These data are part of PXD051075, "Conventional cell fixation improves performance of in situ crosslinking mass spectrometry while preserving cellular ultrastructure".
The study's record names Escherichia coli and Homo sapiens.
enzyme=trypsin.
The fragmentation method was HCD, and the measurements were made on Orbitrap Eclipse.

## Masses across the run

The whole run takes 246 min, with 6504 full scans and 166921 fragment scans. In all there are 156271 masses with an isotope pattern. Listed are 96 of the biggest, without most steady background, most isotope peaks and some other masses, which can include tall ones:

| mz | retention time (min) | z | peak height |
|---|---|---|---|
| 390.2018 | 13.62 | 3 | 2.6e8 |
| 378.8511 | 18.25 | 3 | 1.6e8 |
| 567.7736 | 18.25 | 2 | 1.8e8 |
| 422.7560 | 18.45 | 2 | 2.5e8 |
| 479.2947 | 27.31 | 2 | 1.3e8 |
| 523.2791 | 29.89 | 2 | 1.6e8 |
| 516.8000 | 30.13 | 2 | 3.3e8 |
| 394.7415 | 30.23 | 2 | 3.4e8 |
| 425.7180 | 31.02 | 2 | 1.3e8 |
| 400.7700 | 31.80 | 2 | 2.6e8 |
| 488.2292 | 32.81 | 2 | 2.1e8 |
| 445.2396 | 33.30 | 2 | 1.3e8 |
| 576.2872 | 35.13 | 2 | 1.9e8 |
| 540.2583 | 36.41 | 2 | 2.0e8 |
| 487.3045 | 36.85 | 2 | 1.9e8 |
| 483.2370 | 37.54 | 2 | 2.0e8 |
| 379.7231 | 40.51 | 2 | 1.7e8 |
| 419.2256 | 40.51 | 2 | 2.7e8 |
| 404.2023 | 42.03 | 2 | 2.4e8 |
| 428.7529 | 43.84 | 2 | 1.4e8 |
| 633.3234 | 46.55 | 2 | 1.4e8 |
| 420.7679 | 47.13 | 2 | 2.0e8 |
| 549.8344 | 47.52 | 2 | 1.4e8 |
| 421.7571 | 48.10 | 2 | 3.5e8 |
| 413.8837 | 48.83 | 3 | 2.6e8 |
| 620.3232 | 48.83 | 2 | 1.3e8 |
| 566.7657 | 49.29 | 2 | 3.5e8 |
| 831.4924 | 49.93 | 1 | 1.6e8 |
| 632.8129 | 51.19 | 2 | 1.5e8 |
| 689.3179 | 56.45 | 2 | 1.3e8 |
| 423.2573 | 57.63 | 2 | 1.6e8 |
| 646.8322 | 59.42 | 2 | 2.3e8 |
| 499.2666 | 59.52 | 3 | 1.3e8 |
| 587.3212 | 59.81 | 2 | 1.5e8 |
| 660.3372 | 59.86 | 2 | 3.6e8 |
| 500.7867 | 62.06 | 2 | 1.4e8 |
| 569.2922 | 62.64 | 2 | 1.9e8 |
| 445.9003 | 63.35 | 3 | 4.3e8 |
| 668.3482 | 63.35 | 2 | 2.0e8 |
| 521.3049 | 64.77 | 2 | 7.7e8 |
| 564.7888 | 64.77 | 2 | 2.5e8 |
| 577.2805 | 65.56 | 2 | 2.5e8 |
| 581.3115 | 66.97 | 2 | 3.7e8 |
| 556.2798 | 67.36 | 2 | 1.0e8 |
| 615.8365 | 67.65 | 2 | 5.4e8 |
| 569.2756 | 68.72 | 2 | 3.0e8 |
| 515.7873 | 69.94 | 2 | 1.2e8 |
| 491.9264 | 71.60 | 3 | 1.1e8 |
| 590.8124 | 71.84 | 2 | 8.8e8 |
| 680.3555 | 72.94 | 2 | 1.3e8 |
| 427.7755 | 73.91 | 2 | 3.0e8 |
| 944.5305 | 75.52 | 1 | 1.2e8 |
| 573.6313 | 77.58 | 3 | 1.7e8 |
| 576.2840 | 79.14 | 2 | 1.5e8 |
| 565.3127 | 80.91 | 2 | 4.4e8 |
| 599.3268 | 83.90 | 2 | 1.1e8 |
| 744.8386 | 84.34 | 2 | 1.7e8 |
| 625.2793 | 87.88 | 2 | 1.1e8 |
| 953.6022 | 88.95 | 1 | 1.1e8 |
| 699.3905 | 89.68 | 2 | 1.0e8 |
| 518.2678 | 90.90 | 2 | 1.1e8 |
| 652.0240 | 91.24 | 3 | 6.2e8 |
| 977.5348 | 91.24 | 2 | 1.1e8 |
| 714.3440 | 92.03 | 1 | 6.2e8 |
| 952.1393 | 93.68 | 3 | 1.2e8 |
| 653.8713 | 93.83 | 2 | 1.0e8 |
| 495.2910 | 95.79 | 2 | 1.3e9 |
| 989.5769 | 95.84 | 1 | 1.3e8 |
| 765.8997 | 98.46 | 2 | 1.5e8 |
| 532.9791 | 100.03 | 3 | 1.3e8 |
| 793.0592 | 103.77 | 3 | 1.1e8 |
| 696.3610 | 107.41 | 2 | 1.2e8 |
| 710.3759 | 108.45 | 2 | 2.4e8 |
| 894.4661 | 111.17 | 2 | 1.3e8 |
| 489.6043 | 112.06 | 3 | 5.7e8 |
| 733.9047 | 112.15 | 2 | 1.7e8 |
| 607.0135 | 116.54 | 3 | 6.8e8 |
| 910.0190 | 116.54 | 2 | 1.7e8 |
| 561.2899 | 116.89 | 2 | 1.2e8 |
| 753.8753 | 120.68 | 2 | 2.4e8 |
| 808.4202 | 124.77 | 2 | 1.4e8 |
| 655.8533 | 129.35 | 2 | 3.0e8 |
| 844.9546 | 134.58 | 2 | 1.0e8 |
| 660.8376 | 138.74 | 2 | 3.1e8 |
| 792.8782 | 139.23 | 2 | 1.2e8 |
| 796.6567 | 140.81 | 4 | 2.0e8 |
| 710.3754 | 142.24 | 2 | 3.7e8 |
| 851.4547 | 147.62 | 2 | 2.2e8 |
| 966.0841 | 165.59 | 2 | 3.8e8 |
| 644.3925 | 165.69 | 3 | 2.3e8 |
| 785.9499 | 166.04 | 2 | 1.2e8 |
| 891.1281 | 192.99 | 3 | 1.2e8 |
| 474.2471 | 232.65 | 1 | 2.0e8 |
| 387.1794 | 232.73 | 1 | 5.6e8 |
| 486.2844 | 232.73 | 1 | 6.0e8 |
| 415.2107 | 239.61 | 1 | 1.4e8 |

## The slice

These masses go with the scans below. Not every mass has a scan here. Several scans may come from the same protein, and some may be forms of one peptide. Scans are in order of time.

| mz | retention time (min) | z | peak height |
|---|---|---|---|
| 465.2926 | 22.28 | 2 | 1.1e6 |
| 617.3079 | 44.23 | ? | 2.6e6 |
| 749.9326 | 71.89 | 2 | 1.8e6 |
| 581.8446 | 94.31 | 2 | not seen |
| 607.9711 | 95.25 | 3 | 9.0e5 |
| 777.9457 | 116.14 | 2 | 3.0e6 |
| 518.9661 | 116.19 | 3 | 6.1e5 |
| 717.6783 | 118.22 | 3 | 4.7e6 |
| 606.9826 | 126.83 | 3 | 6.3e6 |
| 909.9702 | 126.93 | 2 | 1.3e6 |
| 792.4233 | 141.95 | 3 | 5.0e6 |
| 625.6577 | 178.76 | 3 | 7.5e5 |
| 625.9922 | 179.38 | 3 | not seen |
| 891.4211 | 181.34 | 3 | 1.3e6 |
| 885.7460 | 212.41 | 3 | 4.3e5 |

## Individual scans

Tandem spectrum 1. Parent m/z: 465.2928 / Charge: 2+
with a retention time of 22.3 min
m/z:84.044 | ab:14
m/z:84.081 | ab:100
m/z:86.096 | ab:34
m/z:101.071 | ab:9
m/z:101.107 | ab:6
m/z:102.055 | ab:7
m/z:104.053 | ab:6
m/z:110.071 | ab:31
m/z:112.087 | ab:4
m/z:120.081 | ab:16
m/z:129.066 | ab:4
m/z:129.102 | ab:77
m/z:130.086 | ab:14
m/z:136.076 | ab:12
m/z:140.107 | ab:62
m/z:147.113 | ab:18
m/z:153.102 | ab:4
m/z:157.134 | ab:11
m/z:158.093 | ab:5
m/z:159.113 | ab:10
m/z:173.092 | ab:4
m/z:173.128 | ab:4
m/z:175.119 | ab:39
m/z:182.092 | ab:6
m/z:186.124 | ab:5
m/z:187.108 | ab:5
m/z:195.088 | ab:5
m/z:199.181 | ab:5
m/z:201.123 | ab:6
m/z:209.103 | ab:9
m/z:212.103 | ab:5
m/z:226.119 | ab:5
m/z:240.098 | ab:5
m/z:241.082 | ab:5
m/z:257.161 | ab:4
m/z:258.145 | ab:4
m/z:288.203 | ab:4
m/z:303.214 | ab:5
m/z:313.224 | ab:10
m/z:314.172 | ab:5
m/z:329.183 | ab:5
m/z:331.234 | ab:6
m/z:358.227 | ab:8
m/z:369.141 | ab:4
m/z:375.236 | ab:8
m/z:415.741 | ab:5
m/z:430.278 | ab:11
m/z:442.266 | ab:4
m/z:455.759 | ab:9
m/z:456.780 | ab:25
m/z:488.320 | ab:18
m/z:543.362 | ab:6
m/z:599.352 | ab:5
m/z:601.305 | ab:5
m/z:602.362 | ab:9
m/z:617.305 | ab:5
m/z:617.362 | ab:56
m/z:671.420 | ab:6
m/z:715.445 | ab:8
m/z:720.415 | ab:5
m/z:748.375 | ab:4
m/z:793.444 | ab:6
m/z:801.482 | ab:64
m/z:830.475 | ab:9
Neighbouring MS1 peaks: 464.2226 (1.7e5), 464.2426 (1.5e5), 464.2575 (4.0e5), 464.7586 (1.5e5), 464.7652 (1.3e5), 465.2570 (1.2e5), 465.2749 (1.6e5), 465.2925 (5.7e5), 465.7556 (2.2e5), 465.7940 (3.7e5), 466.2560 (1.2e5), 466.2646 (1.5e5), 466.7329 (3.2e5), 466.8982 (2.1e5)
Candidate: KK(prop)EITVR (fairly confident)
Source protein: Probable ATP-dependent RNA helicase DDX17 (DDX17, Q92841)
Identified fragments: y(1) (175.12); y(3) (375.24); y(4) (488.32); y(5) (617.36); y(6) (801.48); b(2) (313.22); b(3) (442.27); y(1)-NH3 (158.09); y(2)-NH3 (257.16); y(5)-H2O (599.35); a(1) (101.11); precursor-NH3 2+ (456.78); imm(E-H2O) (84.04); imm(K-NH3) (84.08); imm(L/I) (86.10); imm(E) (102.06); imm(R-NH3) (112.09)

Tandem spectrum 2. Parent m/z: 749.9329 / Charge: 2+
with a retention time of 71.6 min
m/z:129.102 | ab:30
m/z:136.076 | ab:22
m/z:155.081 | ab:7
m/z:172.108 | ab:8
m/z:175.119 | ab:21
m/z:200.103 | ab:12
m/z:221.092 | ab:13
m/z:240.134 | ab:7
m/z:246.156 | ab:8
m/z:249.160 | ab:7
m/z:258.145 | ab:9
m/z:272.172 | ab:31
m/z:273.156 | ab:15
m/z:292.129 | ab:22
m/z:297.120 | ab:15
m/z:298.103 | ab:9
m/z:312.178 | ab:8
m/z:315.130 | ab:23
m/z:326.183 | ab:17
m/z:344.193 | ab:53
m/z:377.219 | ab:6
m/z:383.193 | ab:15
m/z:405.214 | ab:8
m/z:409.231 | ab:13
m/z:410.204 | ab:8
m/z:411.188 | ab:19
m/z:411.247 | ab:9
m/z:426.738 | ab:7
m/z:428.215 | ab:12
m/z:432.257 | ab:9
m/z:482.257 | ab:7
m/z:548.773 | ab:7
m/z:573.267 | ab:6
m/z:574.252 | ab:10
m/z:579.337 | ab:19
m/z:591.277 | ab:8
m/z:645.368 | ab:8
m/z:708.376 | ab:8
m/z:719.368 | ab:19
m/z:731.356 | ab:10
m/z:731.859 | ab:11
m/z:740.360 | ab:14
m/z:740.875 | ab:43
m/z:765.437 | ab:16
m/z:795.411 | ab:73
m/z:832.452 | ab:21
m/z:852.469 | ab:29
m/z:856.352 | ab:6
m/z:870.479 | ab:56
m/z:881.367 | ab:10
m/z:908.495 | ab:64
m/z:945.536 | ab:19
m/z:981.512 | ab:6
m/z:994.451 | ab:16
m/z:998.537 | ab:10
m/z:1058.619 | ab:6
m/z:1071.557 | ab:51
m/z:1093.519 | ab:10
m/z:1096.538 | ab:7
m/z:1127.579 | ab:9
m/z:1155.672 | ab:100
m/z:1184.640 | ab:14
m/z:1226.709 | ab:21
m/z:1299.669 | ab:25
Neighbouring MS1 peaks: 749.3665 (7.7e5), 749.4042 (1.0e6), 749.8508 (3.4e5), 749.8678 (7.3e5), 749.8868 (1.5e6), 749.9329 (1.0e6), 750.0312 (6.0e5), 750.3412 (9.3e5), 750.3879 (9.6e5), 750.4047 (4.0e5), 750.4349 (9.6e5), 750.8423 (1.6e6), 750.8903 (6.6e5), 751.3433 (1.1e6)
Candidate: SGKAPILIATDVASR (confident)
Source protein: Probable ATP-dependent RNA helicase DDX17 (DDX17, Q92841)
Identified fragments: y(1) (175.12); y(4) (432.26); y(7) (719.37); y(8) (832.45); y(9) (945.54); y(10) (1058.62); y(11) (1155.67); y(12) (1226.71); b(3) (273.16); b(4) (344.19); b(4)-H2O (326.18); int. VAS-H2O (240.13); int. VAS (258.15)
Likely also present: QADLYISEGLHPR [z=2] - b(2) (200.10); y(2) (272.17); b(3) (315.13); y(3) (409.23); b(4) (428.22); y(5) (579.34); b(5) (591.28); y(6) (708.38); y(7) (795.41); y(8) (908.50); y(9) (1071.56); y(10) (1184.64); y(11) (1299.67)

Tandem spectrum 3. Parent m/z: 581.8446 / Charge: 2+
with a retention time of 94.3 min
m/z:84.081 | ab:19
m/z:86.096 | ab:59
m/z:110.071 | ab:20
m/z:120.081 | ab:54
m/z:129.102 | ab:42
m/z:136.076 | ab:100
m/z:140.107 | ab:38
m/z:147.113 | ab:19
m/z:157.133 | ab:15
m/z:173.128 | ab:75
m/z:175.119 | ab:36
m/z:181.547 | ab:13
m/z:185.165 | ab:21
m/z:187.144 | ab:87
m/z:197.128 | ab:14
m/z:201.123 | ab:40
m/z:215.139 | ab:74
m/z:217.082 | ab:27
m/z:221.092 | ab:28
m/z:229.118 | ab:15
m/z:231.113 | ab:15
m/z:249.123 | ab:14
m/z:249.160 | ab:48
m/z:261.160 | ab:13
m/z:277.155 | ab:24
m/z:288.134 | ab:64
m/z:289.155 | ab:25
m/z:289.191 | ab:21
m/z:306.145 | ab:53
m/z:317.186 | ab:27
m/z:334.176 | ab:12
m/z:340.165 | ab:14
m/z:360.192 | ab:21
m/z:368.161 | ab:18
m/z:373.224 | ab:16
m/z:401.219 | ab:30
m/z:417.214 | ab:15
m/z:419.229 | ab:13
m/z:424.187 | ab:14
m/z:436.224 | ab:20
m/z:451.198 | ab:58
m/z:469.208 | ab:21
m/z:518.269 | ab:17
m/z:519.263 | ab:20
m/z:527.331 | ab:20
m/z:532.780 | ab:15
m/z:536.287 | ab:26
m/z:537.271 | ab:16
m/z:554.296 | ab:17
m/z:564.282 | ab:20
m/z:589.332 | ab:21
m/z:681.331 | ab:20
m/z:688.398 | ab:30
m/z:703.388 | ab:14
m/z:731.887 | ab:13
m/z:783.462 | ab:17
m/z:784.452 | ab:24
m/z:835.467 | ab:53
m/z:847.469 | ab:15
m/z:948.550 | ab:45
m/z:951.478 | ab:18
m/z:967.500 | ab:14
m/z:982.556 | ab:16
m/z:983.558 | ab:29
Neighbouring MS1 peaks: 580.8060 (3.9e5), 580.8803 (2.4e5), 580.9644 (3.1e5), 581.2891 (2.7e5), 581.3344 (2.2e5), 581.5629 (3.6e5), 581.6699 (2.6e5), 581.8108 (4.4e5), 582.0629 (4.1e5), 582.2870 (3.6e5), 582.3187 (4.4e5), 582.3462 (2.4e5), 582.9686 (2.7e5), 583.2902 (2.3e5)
Candidate: TIIFVETK(prop)R (fairly confident)
Source protein: Probable ATP-dependent RNA helicase DDX17 (DDX17, Q92841)
Identified fragments: y(1) (175.12); y(4) (589.33); y(5) (688.40); y(6) (835.47); y(7) (948.55); b(2) (215.14); b(2)-H2O (197.13); a(2) (187.14); imm(L/I) (86.10); imm(F) (120.08)

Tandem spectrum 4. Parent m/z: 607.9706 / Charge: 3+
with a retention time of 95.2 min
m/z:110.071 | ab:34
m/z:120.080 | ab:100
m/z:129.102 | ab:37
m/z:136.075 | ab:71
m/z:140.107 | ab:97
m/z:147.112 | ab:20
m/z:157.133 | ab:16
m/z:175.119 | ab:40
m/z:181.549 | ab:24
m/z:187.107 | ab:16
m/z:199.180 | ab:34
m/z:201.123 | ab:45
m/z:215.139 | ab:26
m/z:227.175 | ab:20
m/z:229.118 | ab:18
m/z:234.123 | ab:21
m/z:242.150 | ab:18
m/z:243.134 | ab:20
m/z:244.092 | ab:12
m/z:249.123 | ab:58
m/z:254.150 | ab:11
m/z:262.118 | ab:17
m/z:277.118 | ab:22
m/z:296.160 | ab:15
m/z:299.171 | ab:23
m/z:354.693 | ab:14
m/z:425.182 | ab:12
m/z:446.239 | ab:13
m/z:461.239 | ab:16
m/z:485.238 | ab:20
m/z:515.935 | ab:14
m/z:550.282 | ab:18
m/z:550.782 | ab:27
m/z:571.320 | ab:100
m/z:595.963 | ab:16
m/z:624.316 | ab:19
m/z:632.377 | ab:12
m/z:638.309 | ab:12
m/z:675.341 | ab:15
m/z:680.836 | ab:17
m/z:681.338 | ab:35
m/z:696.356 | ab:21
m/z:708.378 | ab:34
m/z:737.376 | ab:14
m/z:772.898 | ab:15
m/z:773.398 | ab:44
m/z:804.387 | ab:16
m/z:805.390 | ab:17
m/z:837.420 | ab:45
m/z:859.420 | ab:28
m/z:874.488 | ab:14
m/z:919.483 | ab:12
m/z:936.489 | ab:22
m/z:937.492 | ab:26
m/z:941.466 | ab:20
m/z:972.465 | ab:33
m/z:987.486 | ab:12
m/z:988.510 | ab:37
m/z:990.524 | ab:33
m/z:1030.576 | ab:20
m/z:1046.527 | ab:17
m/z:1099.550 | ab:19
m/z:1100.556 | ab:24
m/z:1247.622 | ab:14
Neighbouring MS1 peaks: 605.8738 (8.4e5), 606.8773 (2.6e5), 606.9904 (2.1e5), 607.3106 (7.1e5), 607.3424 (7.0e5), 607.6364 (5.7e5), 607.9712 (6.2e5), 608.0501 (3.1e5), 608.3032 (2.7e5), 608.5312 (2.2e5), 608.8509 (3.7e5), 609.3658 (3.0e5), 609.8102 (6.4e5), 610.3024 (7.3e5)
Candidate: FEK(prop)NFYVEHPEVAR picked at isotope +1 (fairly confident)
Source protein: Probable ATP-dependent RNA helicase DDX17 (DDX17, Q92841)
Identified fragments: y(1) (175.12); y(5) (571.32); y(6) (708.38); y(6) 2+ (354.69); y(7) (837.42); y(8) (936.49); y(9) (1099.55); y(9) 2+ (550.28); y(11) 2+ (680.84); y(12) 2+ (772.90); b(2) (277.12); b(3) (461.24); a(2) (249.12); int. NFY (425.18); int. K(prop)NF (446.24); imm(H) (110.07); imm(F) (120.08); imm(Y) (136.08); y(9) 2+ 13C (550.78); y(11) 2+ 13C (681.34); y(12) 2+ 13C (773.40); y(8) 13C (937.49); y(9) 13C (1100.56)

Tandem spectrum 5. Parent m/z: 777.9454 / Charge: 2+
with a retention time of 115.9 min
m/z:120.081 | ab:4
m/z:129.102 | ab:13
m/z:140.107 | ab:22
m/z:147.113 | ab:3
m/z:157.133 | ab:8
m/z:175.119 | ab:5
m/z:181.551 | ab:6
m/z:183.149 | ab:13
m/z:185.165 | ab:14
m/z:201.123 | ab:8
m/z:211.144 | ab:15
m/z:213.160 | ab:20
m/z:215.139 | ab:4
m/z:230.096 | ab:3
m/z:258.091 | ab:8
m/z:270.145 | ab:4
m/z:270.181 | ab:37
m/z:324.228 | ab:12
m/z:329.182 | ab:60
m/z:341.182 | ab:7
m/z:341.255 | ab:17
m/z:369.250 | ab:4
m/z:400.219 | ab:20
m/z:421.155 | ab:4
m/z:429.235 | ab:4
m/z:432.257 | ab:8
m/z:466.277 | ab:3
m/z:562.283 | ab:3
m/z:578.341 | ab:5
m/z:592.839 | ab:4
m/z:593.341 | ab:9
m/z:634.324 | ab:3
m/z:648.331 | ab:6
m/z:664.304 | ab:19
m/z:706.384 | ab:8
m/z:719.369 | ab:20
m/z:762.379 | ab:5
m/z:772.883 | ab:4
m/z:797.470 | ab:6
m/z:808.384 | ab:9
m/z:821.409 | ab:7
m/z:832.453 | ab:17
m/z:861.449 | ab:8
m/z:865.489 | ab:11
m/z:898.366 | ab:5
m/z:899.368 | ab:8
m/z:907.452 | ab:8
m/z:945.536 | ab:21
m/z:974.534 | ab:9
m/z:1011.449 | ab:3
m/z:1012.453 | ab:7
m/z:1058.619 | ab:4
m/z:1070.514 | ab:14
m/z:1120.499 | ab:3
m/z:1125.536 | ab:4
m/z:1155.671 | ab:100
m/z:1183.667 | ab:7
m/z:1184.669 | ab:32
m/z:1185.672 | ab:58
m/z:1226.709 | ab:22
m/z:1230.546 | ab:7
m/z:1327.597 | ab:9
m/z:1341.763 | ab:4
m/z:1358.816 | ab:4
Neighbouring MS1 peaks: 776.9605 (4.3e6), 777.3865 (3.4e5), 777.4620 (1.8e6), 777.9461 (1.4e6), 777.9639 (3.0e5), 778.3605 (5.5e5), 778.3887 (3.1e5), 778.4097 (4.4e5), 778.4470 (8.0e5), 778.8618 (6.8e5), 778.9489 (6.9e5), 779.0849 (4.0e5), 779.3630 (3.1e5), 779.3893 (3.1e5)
Compared with scan 2, the neutral mass is about 56.02 Da heavier. Recurring here: that scan's y(1), y(4), y(7), y(8), y(9), y(10), y(11) and y(12). Moved by the same mass: scan 2's b(3) to 329.18, b(4) to 400.22.
Candidate: SGK(prop)APILIATDVASR (fairly confident)
Source protein: Probable ATP-dependent RNA helicase DDX17 (DDX17, Q92841)
Identified fragments: y(1) (175.12); y(4) (432.26); y(6) (648.33); y(7) (719.37); y(8) (832.45); y(9) (945.54); y(10) (1058.62); y(11) (1155.67); y(11) 2+ (578.34); y(12) (1226.71); b(3) (329.18); b(4) (400.22); int. PIL (324.23)

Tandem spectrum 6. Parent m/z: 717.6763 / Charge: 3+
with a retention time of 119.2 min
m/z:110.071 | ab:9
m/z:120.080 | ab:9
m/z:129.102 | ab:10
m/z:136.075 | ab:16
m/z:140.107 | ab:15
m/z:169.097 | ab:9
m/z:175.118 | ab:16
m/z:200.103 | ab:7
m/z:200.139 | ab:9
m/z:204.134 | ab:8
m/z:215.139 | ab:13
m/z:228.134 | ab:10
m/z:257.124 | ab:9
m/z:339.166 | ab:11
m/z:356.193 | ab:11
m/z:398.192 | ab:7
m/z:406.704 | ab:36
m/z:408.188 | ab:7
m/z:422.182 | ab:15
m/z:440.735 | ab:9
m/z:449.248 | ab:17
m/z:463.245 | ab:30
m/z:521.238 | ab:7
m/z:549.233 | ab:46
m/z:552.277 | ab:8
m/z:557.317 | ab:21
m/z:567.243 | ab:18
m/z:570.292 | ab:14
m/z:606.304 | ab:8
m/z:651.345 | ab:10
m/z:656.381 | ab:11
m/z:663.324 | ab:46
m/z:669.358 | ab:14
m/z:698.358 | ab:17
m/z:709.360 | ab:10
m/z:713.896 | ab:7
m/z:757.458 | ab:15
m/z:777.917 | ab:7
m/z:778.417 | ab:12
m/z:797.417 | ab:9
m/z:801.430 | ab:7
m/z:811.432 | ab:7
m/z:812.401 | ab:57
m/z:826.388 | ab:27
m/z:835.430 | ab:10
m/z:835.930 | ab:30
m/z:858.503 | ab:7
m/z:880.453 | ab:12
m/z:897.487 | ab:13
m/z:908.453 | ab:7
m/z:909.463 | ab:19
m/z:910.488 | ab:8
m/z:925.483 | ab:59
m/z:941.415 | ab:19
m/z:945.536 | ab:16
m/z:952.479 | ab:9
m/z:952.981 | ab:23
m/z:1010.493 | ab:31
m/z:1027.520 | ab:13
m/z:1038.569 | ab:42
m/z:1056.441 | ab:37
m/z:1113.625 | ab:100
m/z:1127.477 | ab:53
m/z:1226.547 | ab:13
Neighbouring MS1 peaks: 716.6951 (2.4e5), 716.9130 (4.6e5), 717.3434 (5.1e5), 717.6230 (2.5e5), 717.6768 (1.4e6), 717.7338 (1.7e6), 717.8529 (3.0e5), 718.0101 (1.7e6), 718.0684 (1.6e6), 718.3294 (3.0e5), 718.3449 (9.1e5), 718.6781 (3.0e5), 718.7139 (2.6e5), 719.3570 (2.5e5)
Candidate: ELAQQVQQVADDYGK(prop)C(cam)SR (fairly confident)
Source protein: Probable ATP-dependent RNA helicase DDX17 (DDX17, Q92841)
Identified fragments: y(1) (175.12); y(3) (422.18); y(4) (606.30); y(5) (663.32); y(6) (826.39); y(7) (941.42); y(8) (1056.44); y(9) (1127.48); y(10) (1226.55); b(5) (570.29); b(6) (669.36); b(7) (797.42); b(8) (925.48); b(5)-H2O (552.28); b(6)-H2O (651.35); b(8)-NH3 (908.45); a(2) (215.14); int. QQV (356.19); imm(Y) (136.08)

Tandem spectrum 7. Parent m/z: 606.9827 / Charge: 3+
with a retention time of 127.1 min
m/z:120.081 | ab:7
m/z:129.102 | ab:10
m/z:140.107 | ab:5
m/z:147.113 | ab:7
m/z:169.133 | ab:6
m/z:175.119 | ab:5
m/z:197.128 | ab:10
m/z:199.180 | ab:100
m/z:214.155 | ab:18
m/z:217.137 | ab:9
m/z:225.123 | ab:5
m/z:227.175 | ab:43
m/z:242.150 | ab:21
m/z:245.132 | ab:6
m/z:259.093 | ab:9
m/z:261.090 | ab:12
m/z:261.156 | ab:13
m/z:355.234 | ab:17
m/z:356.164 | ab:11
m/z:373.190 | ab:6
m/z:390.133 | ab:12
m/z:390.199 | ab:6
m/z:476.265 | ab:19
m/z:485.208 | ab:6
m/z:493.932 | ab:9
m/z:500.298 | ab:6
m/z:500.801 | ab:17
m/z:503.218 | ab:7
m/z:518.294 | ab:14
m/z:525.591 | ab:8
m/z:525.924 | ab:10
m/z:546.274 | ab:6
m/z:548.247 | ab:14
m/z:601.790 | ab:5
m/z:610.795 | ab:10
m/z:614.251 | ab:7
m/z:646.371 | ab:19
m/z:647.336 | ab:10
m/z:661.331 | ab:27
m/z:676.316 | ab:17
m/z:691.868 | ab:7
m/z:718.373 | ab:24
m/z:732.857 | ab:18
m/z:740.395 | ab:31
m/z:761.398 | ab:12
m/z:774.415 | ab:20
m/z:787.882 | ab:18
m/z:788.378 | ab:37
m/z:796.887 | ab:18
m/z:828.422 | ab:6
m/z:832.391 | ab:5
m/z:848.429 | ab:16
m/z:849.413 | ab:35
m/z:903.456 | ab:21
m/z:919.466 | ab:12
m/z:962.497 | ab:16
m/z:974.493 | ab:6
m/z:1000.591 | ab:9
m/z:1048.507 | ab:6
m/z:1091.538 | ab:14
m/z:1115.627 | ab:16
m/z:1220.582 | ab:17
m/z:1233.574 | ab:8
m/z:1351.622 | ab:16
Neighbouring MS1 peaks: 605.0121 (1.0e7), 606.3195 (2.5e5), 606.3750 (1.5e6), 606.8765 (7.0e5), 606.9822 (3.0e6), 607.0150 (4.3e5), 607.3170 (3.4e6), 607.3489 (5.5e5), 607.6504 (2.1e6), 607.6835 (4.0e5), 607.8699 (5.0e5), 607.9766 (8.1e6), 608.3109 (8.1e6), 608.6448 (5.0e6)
Candidate: LIQLMEEIMAEKENK (confident)
Source protein: Probable ATP-dependent RNA helicase DDX17 (DDX17, Q92841)
Identified fragments: y(1) (147.11); y(2) (261.16); y(3) (390.20); y(4) (518.29); y(5) (647.34); y(6) (718.37); y(7) (849.41); y(8) (962.50); y(9) (1091.54); y(9) 2+ (546.27); y(10) (1220.58); y(10) 2+ (610.80); y(11) (1351.62); y(11) 2+ (676.32); y(12) 2+ (732.86); y(13) 2+ (796.89); b(2) (227.18); b(3) (355.23); y(1)-H2O (129.10); y(7)-NH3 (832.39); y(10)-H2O 2+ (601.79); y(13)-H2O 2+ (787.88); y(13)-NH3 2+ (788.38); a(2) (199.18); int. IQ-CO (214.16); int. LM-CO (217.14); int. IQ (242.15); int. LM (245.13); int. EE (259.09); int. ME (261.09); int. QLM (373.19); int. MEE (390.13); int. LMEE (503.22)
Likely also present: RFDEILEASDGIMVAR [z=3] - y(1) (175.12); y(4) (476.27); b(4) (548.25); y(6) (646.37); b(5) (661.33); y(7) (761.40); b(6) (774.42); y(8) (848.43); b(7) (903.46); y(9) (919.47); b(8) (974.49); y(10) (1048.51); b(11) (1233.57)

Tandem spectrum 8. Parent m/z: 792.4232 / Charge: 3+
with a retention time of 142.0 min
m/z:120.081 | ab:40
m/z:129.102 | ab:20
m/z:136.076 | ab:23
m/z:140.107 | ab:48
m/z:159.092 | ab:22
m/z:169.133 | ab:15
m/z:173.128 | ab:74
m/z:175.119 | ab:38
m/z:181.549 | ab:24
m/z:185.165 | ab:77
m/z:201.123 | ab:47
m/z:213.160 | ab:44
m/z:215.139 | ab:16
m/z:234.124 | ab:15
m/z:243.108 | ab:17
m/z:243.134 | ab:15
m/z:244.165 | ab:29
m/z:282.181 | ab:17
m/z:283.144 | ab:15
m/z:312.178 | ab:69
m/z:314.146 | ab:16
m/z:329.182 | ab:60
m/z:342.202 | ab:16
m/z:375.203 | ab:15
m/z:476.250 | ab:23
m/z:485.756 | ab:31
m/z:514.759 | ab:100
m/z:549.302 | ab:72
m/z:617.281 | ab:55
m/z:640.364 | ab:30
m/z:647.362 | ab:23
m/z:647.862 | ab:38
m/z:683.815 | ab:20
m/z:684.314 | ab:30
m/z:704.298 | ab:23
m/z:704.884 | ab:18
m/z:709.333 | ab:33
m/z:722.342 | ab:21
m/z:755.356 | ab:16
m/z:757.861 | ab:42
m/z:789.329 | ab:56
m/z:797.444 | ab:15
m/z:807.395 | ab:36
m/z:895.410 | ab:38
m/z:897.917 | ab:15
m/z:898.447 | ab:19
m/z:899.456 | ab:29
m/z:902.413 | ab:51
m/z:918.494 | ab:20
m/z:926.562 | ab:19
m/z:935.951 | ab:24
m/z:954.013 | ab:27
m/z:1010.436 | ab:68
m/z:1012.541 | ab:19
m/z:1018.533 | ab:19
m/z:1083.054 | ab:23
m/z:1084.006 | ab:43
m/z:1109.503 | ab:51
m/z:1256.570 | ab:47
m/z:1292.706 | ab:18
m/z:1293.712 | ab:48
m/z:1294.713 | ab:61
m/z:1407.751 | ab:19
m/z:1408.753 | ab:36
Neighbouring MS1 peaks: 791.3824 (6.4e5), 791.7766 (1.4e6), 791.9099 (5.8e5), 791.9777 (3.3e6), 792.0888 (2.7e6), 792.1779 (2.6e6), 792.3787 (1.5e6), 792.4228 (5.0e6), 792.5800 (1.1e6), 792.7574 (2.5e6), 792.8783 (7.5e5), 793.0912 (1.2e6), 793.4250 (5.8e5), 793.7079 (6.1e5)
Candidate: VLEEANQAINPK(cam)LMQLVDHR (doubtful)
Source protein: Probable ATP-dependent RNA helicase DDX17 (DDX17, Q92841), if the peptide is right
Identified fragments: y(1) (175.12); y(2) (312.18); y(10) (1293.71); y(10) 2+ (647.36); y(11) (1407.75); b(2) (213.16); b(3) (342.20); y(6)-H2O 2+ (375.20); a(2) (185.17); y(10) 13C (1294.71)

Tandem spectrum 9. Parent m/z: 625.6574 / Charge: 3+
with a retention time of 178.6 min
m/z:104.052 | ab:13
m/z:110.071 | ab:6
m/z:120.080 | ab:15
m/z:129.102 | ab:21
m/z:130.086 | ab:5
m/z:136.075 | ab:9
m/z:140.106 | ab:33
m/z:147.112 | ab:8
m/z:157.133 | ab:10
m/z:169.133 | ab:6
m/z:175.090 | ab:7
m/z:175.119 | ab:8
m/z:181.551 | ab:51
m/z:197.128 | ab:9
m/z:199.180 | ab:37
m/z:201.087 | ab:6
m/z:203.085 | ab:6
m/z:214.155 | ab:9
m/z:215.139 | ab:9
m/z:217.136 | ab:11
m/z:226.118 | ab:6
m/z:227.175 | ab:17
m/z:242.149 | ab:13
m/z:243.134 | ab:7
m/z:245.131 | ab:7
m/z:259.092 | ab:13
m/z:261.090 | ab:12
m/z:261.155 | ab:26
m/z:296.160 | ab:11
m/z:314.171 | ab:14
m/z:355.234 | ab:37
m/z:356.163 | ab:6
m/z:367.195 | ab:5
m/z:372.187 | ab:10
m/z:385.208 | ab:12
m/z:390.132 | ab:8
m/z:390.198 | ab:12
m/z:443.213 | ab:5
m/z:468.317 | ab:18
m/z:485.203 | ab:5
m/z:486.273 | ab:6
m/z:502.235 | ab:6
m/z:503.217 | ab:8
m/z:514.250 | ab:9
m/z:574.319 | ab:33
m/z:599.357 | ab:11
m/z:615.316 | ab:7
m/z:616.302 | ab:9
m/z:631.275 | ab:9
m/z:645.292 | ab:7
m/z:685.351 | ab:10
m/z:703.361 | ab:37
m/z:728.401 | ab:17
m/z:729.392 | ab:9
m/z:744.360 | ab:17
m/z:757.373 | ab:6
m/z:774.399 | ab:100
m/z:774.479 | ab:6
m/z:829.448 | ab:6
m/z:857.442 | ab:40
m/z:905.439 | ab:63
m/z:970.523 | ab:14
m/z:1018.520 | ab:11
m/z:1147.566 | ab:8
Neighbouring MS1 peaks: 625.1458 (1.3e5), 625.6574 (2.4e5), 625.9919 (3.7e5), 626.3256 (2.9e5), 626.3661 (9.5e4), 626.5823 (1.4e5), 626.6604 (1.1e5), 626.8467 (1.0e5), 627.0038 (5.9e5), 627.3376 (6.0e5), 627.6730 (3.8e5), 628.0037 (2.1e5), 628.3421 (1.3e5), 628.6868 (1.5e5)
Relative to scan 7, this peptide measures about 56.02 Da heavier. The peaks in common include scan 7's b(2), b(3), y(1), y(2) and y(3). Shifted by that mass: that scan's y(4) to 574.32, y(5) to 703.36, y(6) to 774.40, y(7) to 905.44, y(8) to 1018.52.
Candidate: LIQLMEEIMAEK(prop)ENK (fairly confident)
Source protein: Probable ATP-dependent RNA helicase DDX17 (DDX17, Q92841)
Identified fragments: y(1) (147.11); y(2) (261.16); y(3) (390.20); y(4) (574.32); y(5) (703.36); y(6) (774.40); y(7) (905.44); y(8) (1018.52); y(9) (1147.57); b(2) (227.18); b(3) (355.23); b(4) (468.32); b(5) (599.36); b(6) (728.40); b(7) (857.44); b(8) (970.52); y(1)-H2O (129.10); y(1)-NH3 (130.09); y(3)-H2O (372.19); y(5)-H2O (685.35); y(6)-NH3 (757.37); a(2) (199.18); a(7) (829.45); int. MA-CO (175.09); int. AE (201.09); int. MA (203.09); int. IQ-CO (214.16); int. EI-CO (215.14); int. LM-CO (217.14); int. IQ (242.15); int. EI (243.13); int. LM (245.13); int. EE (259.09); int. ME (261.09); int. EK(prop)-H2O (296.16); int. EK(prop) (314.17); int. AEK(prop)-H2O (367.20); int. AEK(prop) (385.21); int. MEE (390.13); int. EK(prop)E (443.21); int. IQLM (486.27); int. QLME (502.24); int. LMEE (503.22); int. AEK(prop)E (514.25); imm(M) (104.05)

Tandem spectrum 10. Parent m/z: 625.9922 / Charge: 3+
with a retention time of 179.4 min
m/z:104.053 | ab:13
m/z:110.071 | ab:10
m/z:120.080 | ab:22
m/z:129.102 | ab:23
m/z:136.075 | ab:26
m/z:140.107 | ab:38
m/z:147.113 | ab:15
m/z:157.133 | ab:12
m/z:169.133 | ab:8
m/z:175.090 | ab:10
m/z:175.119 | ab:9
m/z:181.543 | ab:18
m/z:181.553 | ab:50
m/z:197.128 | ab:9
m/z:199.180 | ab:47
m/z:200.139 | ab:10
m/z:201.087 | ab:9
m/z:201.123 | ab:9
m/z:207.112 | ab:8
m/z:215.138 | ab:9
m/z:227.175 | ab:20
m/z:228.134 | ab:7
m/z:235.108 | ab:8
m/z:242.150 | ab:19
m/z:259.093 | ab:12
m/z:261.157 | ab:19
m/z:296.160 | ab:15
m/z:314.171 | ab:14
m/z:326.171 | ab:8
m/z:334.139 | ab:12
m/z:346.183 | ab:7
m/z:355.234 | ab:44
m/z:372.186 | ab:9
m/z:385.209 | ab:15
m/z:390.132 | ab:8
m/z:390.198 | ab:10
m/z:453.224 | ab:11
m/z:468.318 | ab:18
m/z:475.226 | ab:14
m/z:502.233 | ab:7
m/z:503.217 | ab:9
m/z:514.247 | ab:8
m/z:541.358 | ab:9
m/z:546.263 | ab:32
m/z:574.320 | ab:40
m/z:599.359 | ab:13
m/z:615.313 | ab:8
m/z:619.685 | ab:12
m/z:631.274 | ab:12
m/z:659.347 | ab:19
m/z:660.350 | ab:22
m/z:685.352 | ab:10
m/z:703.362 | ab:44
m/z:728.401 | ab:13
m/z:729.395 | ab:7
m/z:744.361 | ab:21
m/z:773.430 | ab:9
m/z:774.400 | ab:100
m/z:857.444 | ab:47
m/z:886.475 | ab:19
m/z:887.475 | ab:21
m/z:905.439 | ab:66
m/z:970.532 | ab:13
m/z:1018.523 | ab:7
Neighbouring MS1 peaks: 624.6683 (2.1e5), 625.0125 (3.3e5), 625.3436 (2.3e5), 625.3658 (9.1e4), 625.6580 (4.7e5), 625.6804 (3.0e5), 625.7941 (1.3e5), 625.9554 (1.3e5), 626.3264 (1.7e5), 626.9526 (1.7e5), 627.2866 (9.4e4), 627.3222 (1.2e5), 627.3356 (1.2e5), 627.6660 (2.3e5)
Candidate: LIQLMEEIMAEK(prop)ENK picked at isotope +1 (fairly confident)
Source protein: Probable ATP-dependent RNA helicase DDX17 (DDX17, Q92841)
Identified fragments: y(1) (147.11); y(2) (261.16); y(3) (390.20); y(4) (574.32); y(5) (703.36); y(6) (774.40); y(7) (905.44); y(7) 2+ (453.22); y(8) (1018.52); b(2) (227.18); b(3) (355.23); b(4) (468.32); b(5) (599.36); b(6) (728.40); b(7) (857.44); b(8) (970.53); y(1)-H2O (129.10); y(3)-H2O (372.19); y(5)-H2O (685.35); a(2) (199.18); int. AE (201.09); int. IQ (242.15); int. EE (259.09); int. EK(prop)-H2O (296.16); int. EK(prop) (314.17); int. AEK(prop) (385.21); int. MEE (390.13); int. QLME (502.23); int. LMEE (503.22); imm(M) (104.05)

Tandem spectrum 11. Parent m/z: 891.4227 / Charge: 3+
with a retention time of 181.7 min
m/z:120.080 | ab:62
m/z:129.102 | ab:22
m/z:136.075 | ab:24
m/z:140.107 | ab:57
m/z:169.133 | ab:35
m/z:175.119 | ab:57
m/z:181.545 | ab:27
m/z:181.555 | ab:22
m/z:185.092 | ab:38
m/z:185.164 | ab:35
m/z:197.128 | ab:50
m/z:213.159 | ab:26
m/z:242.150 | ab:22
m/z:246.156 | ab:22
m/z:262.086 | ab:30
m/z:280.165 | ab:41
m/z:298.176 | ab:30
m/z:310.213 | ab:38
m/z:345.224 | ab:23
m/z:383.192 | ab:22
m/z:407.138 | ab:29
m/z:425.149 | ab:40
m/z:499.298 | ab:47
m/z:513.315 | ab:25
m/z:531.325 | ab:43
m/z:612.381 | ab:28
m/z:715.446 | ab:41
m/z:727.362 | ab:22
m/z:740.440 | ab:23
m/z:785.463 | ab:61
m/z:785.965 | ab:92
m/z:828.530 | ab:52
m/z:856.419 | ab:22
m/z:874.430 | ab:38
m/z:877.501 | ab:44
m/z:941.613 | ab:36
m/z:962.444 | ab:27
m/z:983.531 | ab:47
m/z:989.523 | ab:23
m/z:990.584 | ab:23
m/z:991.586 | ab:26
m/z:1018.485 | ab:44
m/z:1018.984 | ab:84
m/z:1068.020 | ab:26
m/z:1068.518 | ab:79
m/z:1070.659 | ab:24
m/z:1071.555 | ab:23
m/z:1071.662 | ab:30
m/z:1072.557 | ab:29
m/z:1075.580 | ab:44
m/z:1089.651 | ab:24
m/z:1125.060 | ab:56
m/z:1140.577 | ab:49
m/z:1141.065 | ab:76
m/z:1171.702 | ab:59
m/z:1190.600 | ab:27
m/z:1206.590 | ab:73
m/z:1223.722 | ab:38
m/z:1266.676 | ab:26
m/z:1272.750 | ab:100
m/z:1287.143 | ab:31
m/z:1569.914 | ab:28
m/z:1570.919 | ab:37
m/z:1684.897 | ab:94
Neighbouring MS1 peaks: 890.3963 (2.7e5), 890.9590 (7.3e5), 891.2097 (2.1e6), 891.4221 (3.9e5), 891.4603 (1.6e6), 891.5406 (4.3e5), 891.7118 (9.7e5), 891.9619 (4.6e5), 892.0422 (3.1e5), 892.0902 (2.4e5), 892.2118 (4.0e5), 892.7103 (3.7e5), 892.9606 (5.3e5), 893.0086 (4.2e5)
Candidate: C(cam)TYLVLDEADRMLDMGFEPQIR (fairly confident)
Source protein: Probable ATP-dependent RNA helicase DDX17 (DDX17, Q92841)
Identified fragments: y(1) (175.12); y(4) (513.32); y(17) 2+ (1018.49); y(18) 2+ (1068.02); b(2) (262.09); b(3) (425.15); b(3)-H2O (407.14); imm(F) (120.08); imm(Y) (136.08); y(17) 2+ 13C (1018.98)
Likely also present: QLSPTEAFPVLVGDMDNSGSLNAQVIHQLGPGLR [z=4] - b(2) (242.15); y(3) (345.22); y(5) (499.30); y(6) (612.38); b(7) (727.36); y(7) (740.44); b(8) (874.43); y(8) (877.50); y(9) (990.58); y(10) (1089.65)

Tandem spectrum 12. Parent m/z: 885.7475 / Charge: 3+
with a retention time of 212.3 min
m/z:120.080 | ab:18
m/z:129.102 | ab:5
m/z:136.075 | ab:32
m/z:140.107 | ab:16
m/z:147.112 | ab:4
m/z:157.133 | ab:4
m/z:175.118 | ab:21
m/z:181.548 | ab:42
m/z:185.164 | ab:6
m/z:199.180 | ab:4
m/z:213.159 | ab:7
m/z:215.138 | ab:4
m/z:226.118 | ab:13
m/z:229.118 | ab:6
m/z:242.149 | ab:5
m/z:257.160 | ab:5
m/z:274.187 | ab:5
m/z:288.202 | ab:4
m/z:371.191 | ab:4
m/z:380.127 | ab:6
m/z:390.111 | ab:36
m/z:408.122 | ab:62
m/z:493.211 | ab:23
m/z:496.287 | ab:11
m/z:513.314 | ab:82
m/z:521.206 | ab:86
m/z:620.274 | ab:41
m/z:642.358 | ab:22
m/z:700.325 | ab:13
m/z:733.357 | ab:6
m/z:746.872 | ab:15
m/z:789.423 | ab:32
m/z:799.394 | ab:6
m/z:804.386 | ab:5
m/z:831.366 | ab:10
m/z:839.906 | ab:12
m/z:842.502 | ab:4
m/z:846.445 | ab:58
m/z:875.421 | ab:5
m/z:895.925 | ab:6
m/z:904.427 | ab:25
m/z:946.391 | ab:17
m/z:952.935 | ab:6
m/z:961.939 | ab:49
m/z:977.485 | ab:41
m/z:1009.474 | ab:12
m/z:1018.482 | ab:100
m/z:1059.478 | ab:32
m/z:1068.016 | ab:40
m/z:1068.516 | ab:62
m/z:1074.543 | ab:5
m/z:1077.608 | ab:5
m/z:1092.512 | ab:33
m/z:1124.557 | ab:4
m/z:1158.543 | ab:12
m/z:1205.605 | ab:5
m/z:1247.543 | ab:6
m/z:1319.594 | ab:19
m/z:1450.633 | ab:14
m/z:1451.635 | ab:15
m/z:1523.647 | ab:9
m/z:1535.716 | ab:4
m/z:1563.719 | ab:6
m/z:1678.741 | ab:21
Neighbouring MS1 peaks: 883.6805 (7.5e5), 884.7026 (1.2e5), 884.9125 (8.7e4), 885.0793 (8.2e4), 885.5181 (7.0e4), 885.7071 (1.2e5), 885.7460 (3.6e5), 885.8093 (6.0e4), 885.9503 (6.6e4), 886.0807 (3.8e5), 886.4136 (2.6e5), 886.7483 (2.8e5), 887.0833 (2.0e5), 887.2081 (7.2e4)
Against scan 11, this peptide measures about 17.03 Da lighter. Shared peaks include scan 11's y(1), y(4), y(17) 2+ and y(18) 2+. Shifted by that mass: that scan's b(3) to 408.12.
Candidate: C(pyrocam)TYLVLDEADRMLDMGFEPQIR (leaning)
Source protein: Probable ATP-dependent RNA helicase DDX17 (DDX17, Q92841), if the peptide is right
Identified fragments: y(1) (175.12); y(2) (288.20); y(4) (513.31); y(4) 2+ (257.16); y(5) (642.36); y(6) (789.42); y(7) (846.45); y(8) (977.49); y(9) (1092.51); y(10) (1205.61); y(12) 2+ (746.87); y(13) 2+ (804.39); y(14) 2+ (839.91); y(15) 2+ (904.43); y(16) 2+ (961.94); y(17) 2+ (1018.48); y(18) 2+ (1068.02); y(19) 2+ (1124.56); b(3) (408.12); b(4) (521.21); b(5) (620.27); b(6) (733.36); b(11) (1319.59); b(12) (1450.63); b(13) (1563.72); b(14) (1678.74); y(4)-NH3 (496.29); y(16)-H2O 2+ (952.94); y(17)-H2O 2+ (1009.47); b(3)-H2O (390.11); b(14)-NH3 2+ (831.37); a(3) (380.13); a(4) (493.21); a(13) (1535.72); int. LV-CO (185.16); int. LV (213.16); int. PQ (226.12); int. LD (229.12); int. QI (242.15); imm(F) (120.08); imm(Y) (136.08); y(18) 2+ 13C (1068.52); b(12) 13C (1451.64)

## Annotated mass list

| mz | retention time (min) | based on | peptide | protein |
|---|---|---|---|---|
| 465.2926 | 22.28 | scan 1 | KK(prop)EITVR | DDX17 |
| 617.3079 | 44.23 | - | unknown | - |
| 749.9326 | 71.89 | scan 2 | SGKAPILIATDVASR | DDX17 |
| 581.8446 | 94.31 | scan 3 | TIIFVETK(prop)R | DDX17 |
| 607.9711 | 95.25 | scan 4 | FEK(prop)NFYVEHPEVAR picked at isotope +1 | DDX17 |
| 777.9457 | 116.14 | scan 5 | SGK(prop)APILIATDVASR | DDX17 |
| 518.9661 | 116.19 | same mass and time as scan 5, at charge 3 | SGK(prop)APILIATDVASR | DDX17 |
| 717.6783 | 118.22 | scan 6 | ELAQQVQQVADDYGK(prop)C(cam)SR | DDX17 |
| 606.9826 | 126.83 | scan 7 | LIQLMEEIMAEKENK | DDX17 |
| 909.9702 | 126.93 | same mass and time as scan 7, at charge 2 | LIQLMEEIMAEKENK | DDX17 |
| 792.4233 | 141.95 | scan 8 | VLEEANQAINPK(cam)LMQLVDHR (only a guess) | DDX17, if the peptide is right |
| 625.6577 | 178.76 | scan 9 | LIQLMEEIMAEK(prop)ENK | DDX17 |
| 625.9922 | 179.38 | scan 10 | LIQLMEEIMAEK(prop)ENK picked at isotope +1 | DDX17 |
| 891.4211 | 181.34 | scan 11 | C(cam)TYLVLDEADRMLDMGFEPQIR | DDX17 |
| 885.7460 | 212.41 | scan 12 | C(pyrocam)TYLVLDEADRMLDMGFEPQIR (uncertain) | DDX17, if the peptide is right |

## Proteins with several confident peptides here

- Scans 1, 2, 3, 4, 5, 6, 7, 9, 10 and 11: 7 peptides of Probable ATP-dependent RNA helicase DDX17 (DDX17, Q92841). These scans cover residues 130-143, 155-161, 255-272, 319-340, 406-429 and 466-480 of its 729 residues. Scans 8 and 12 may belong here too.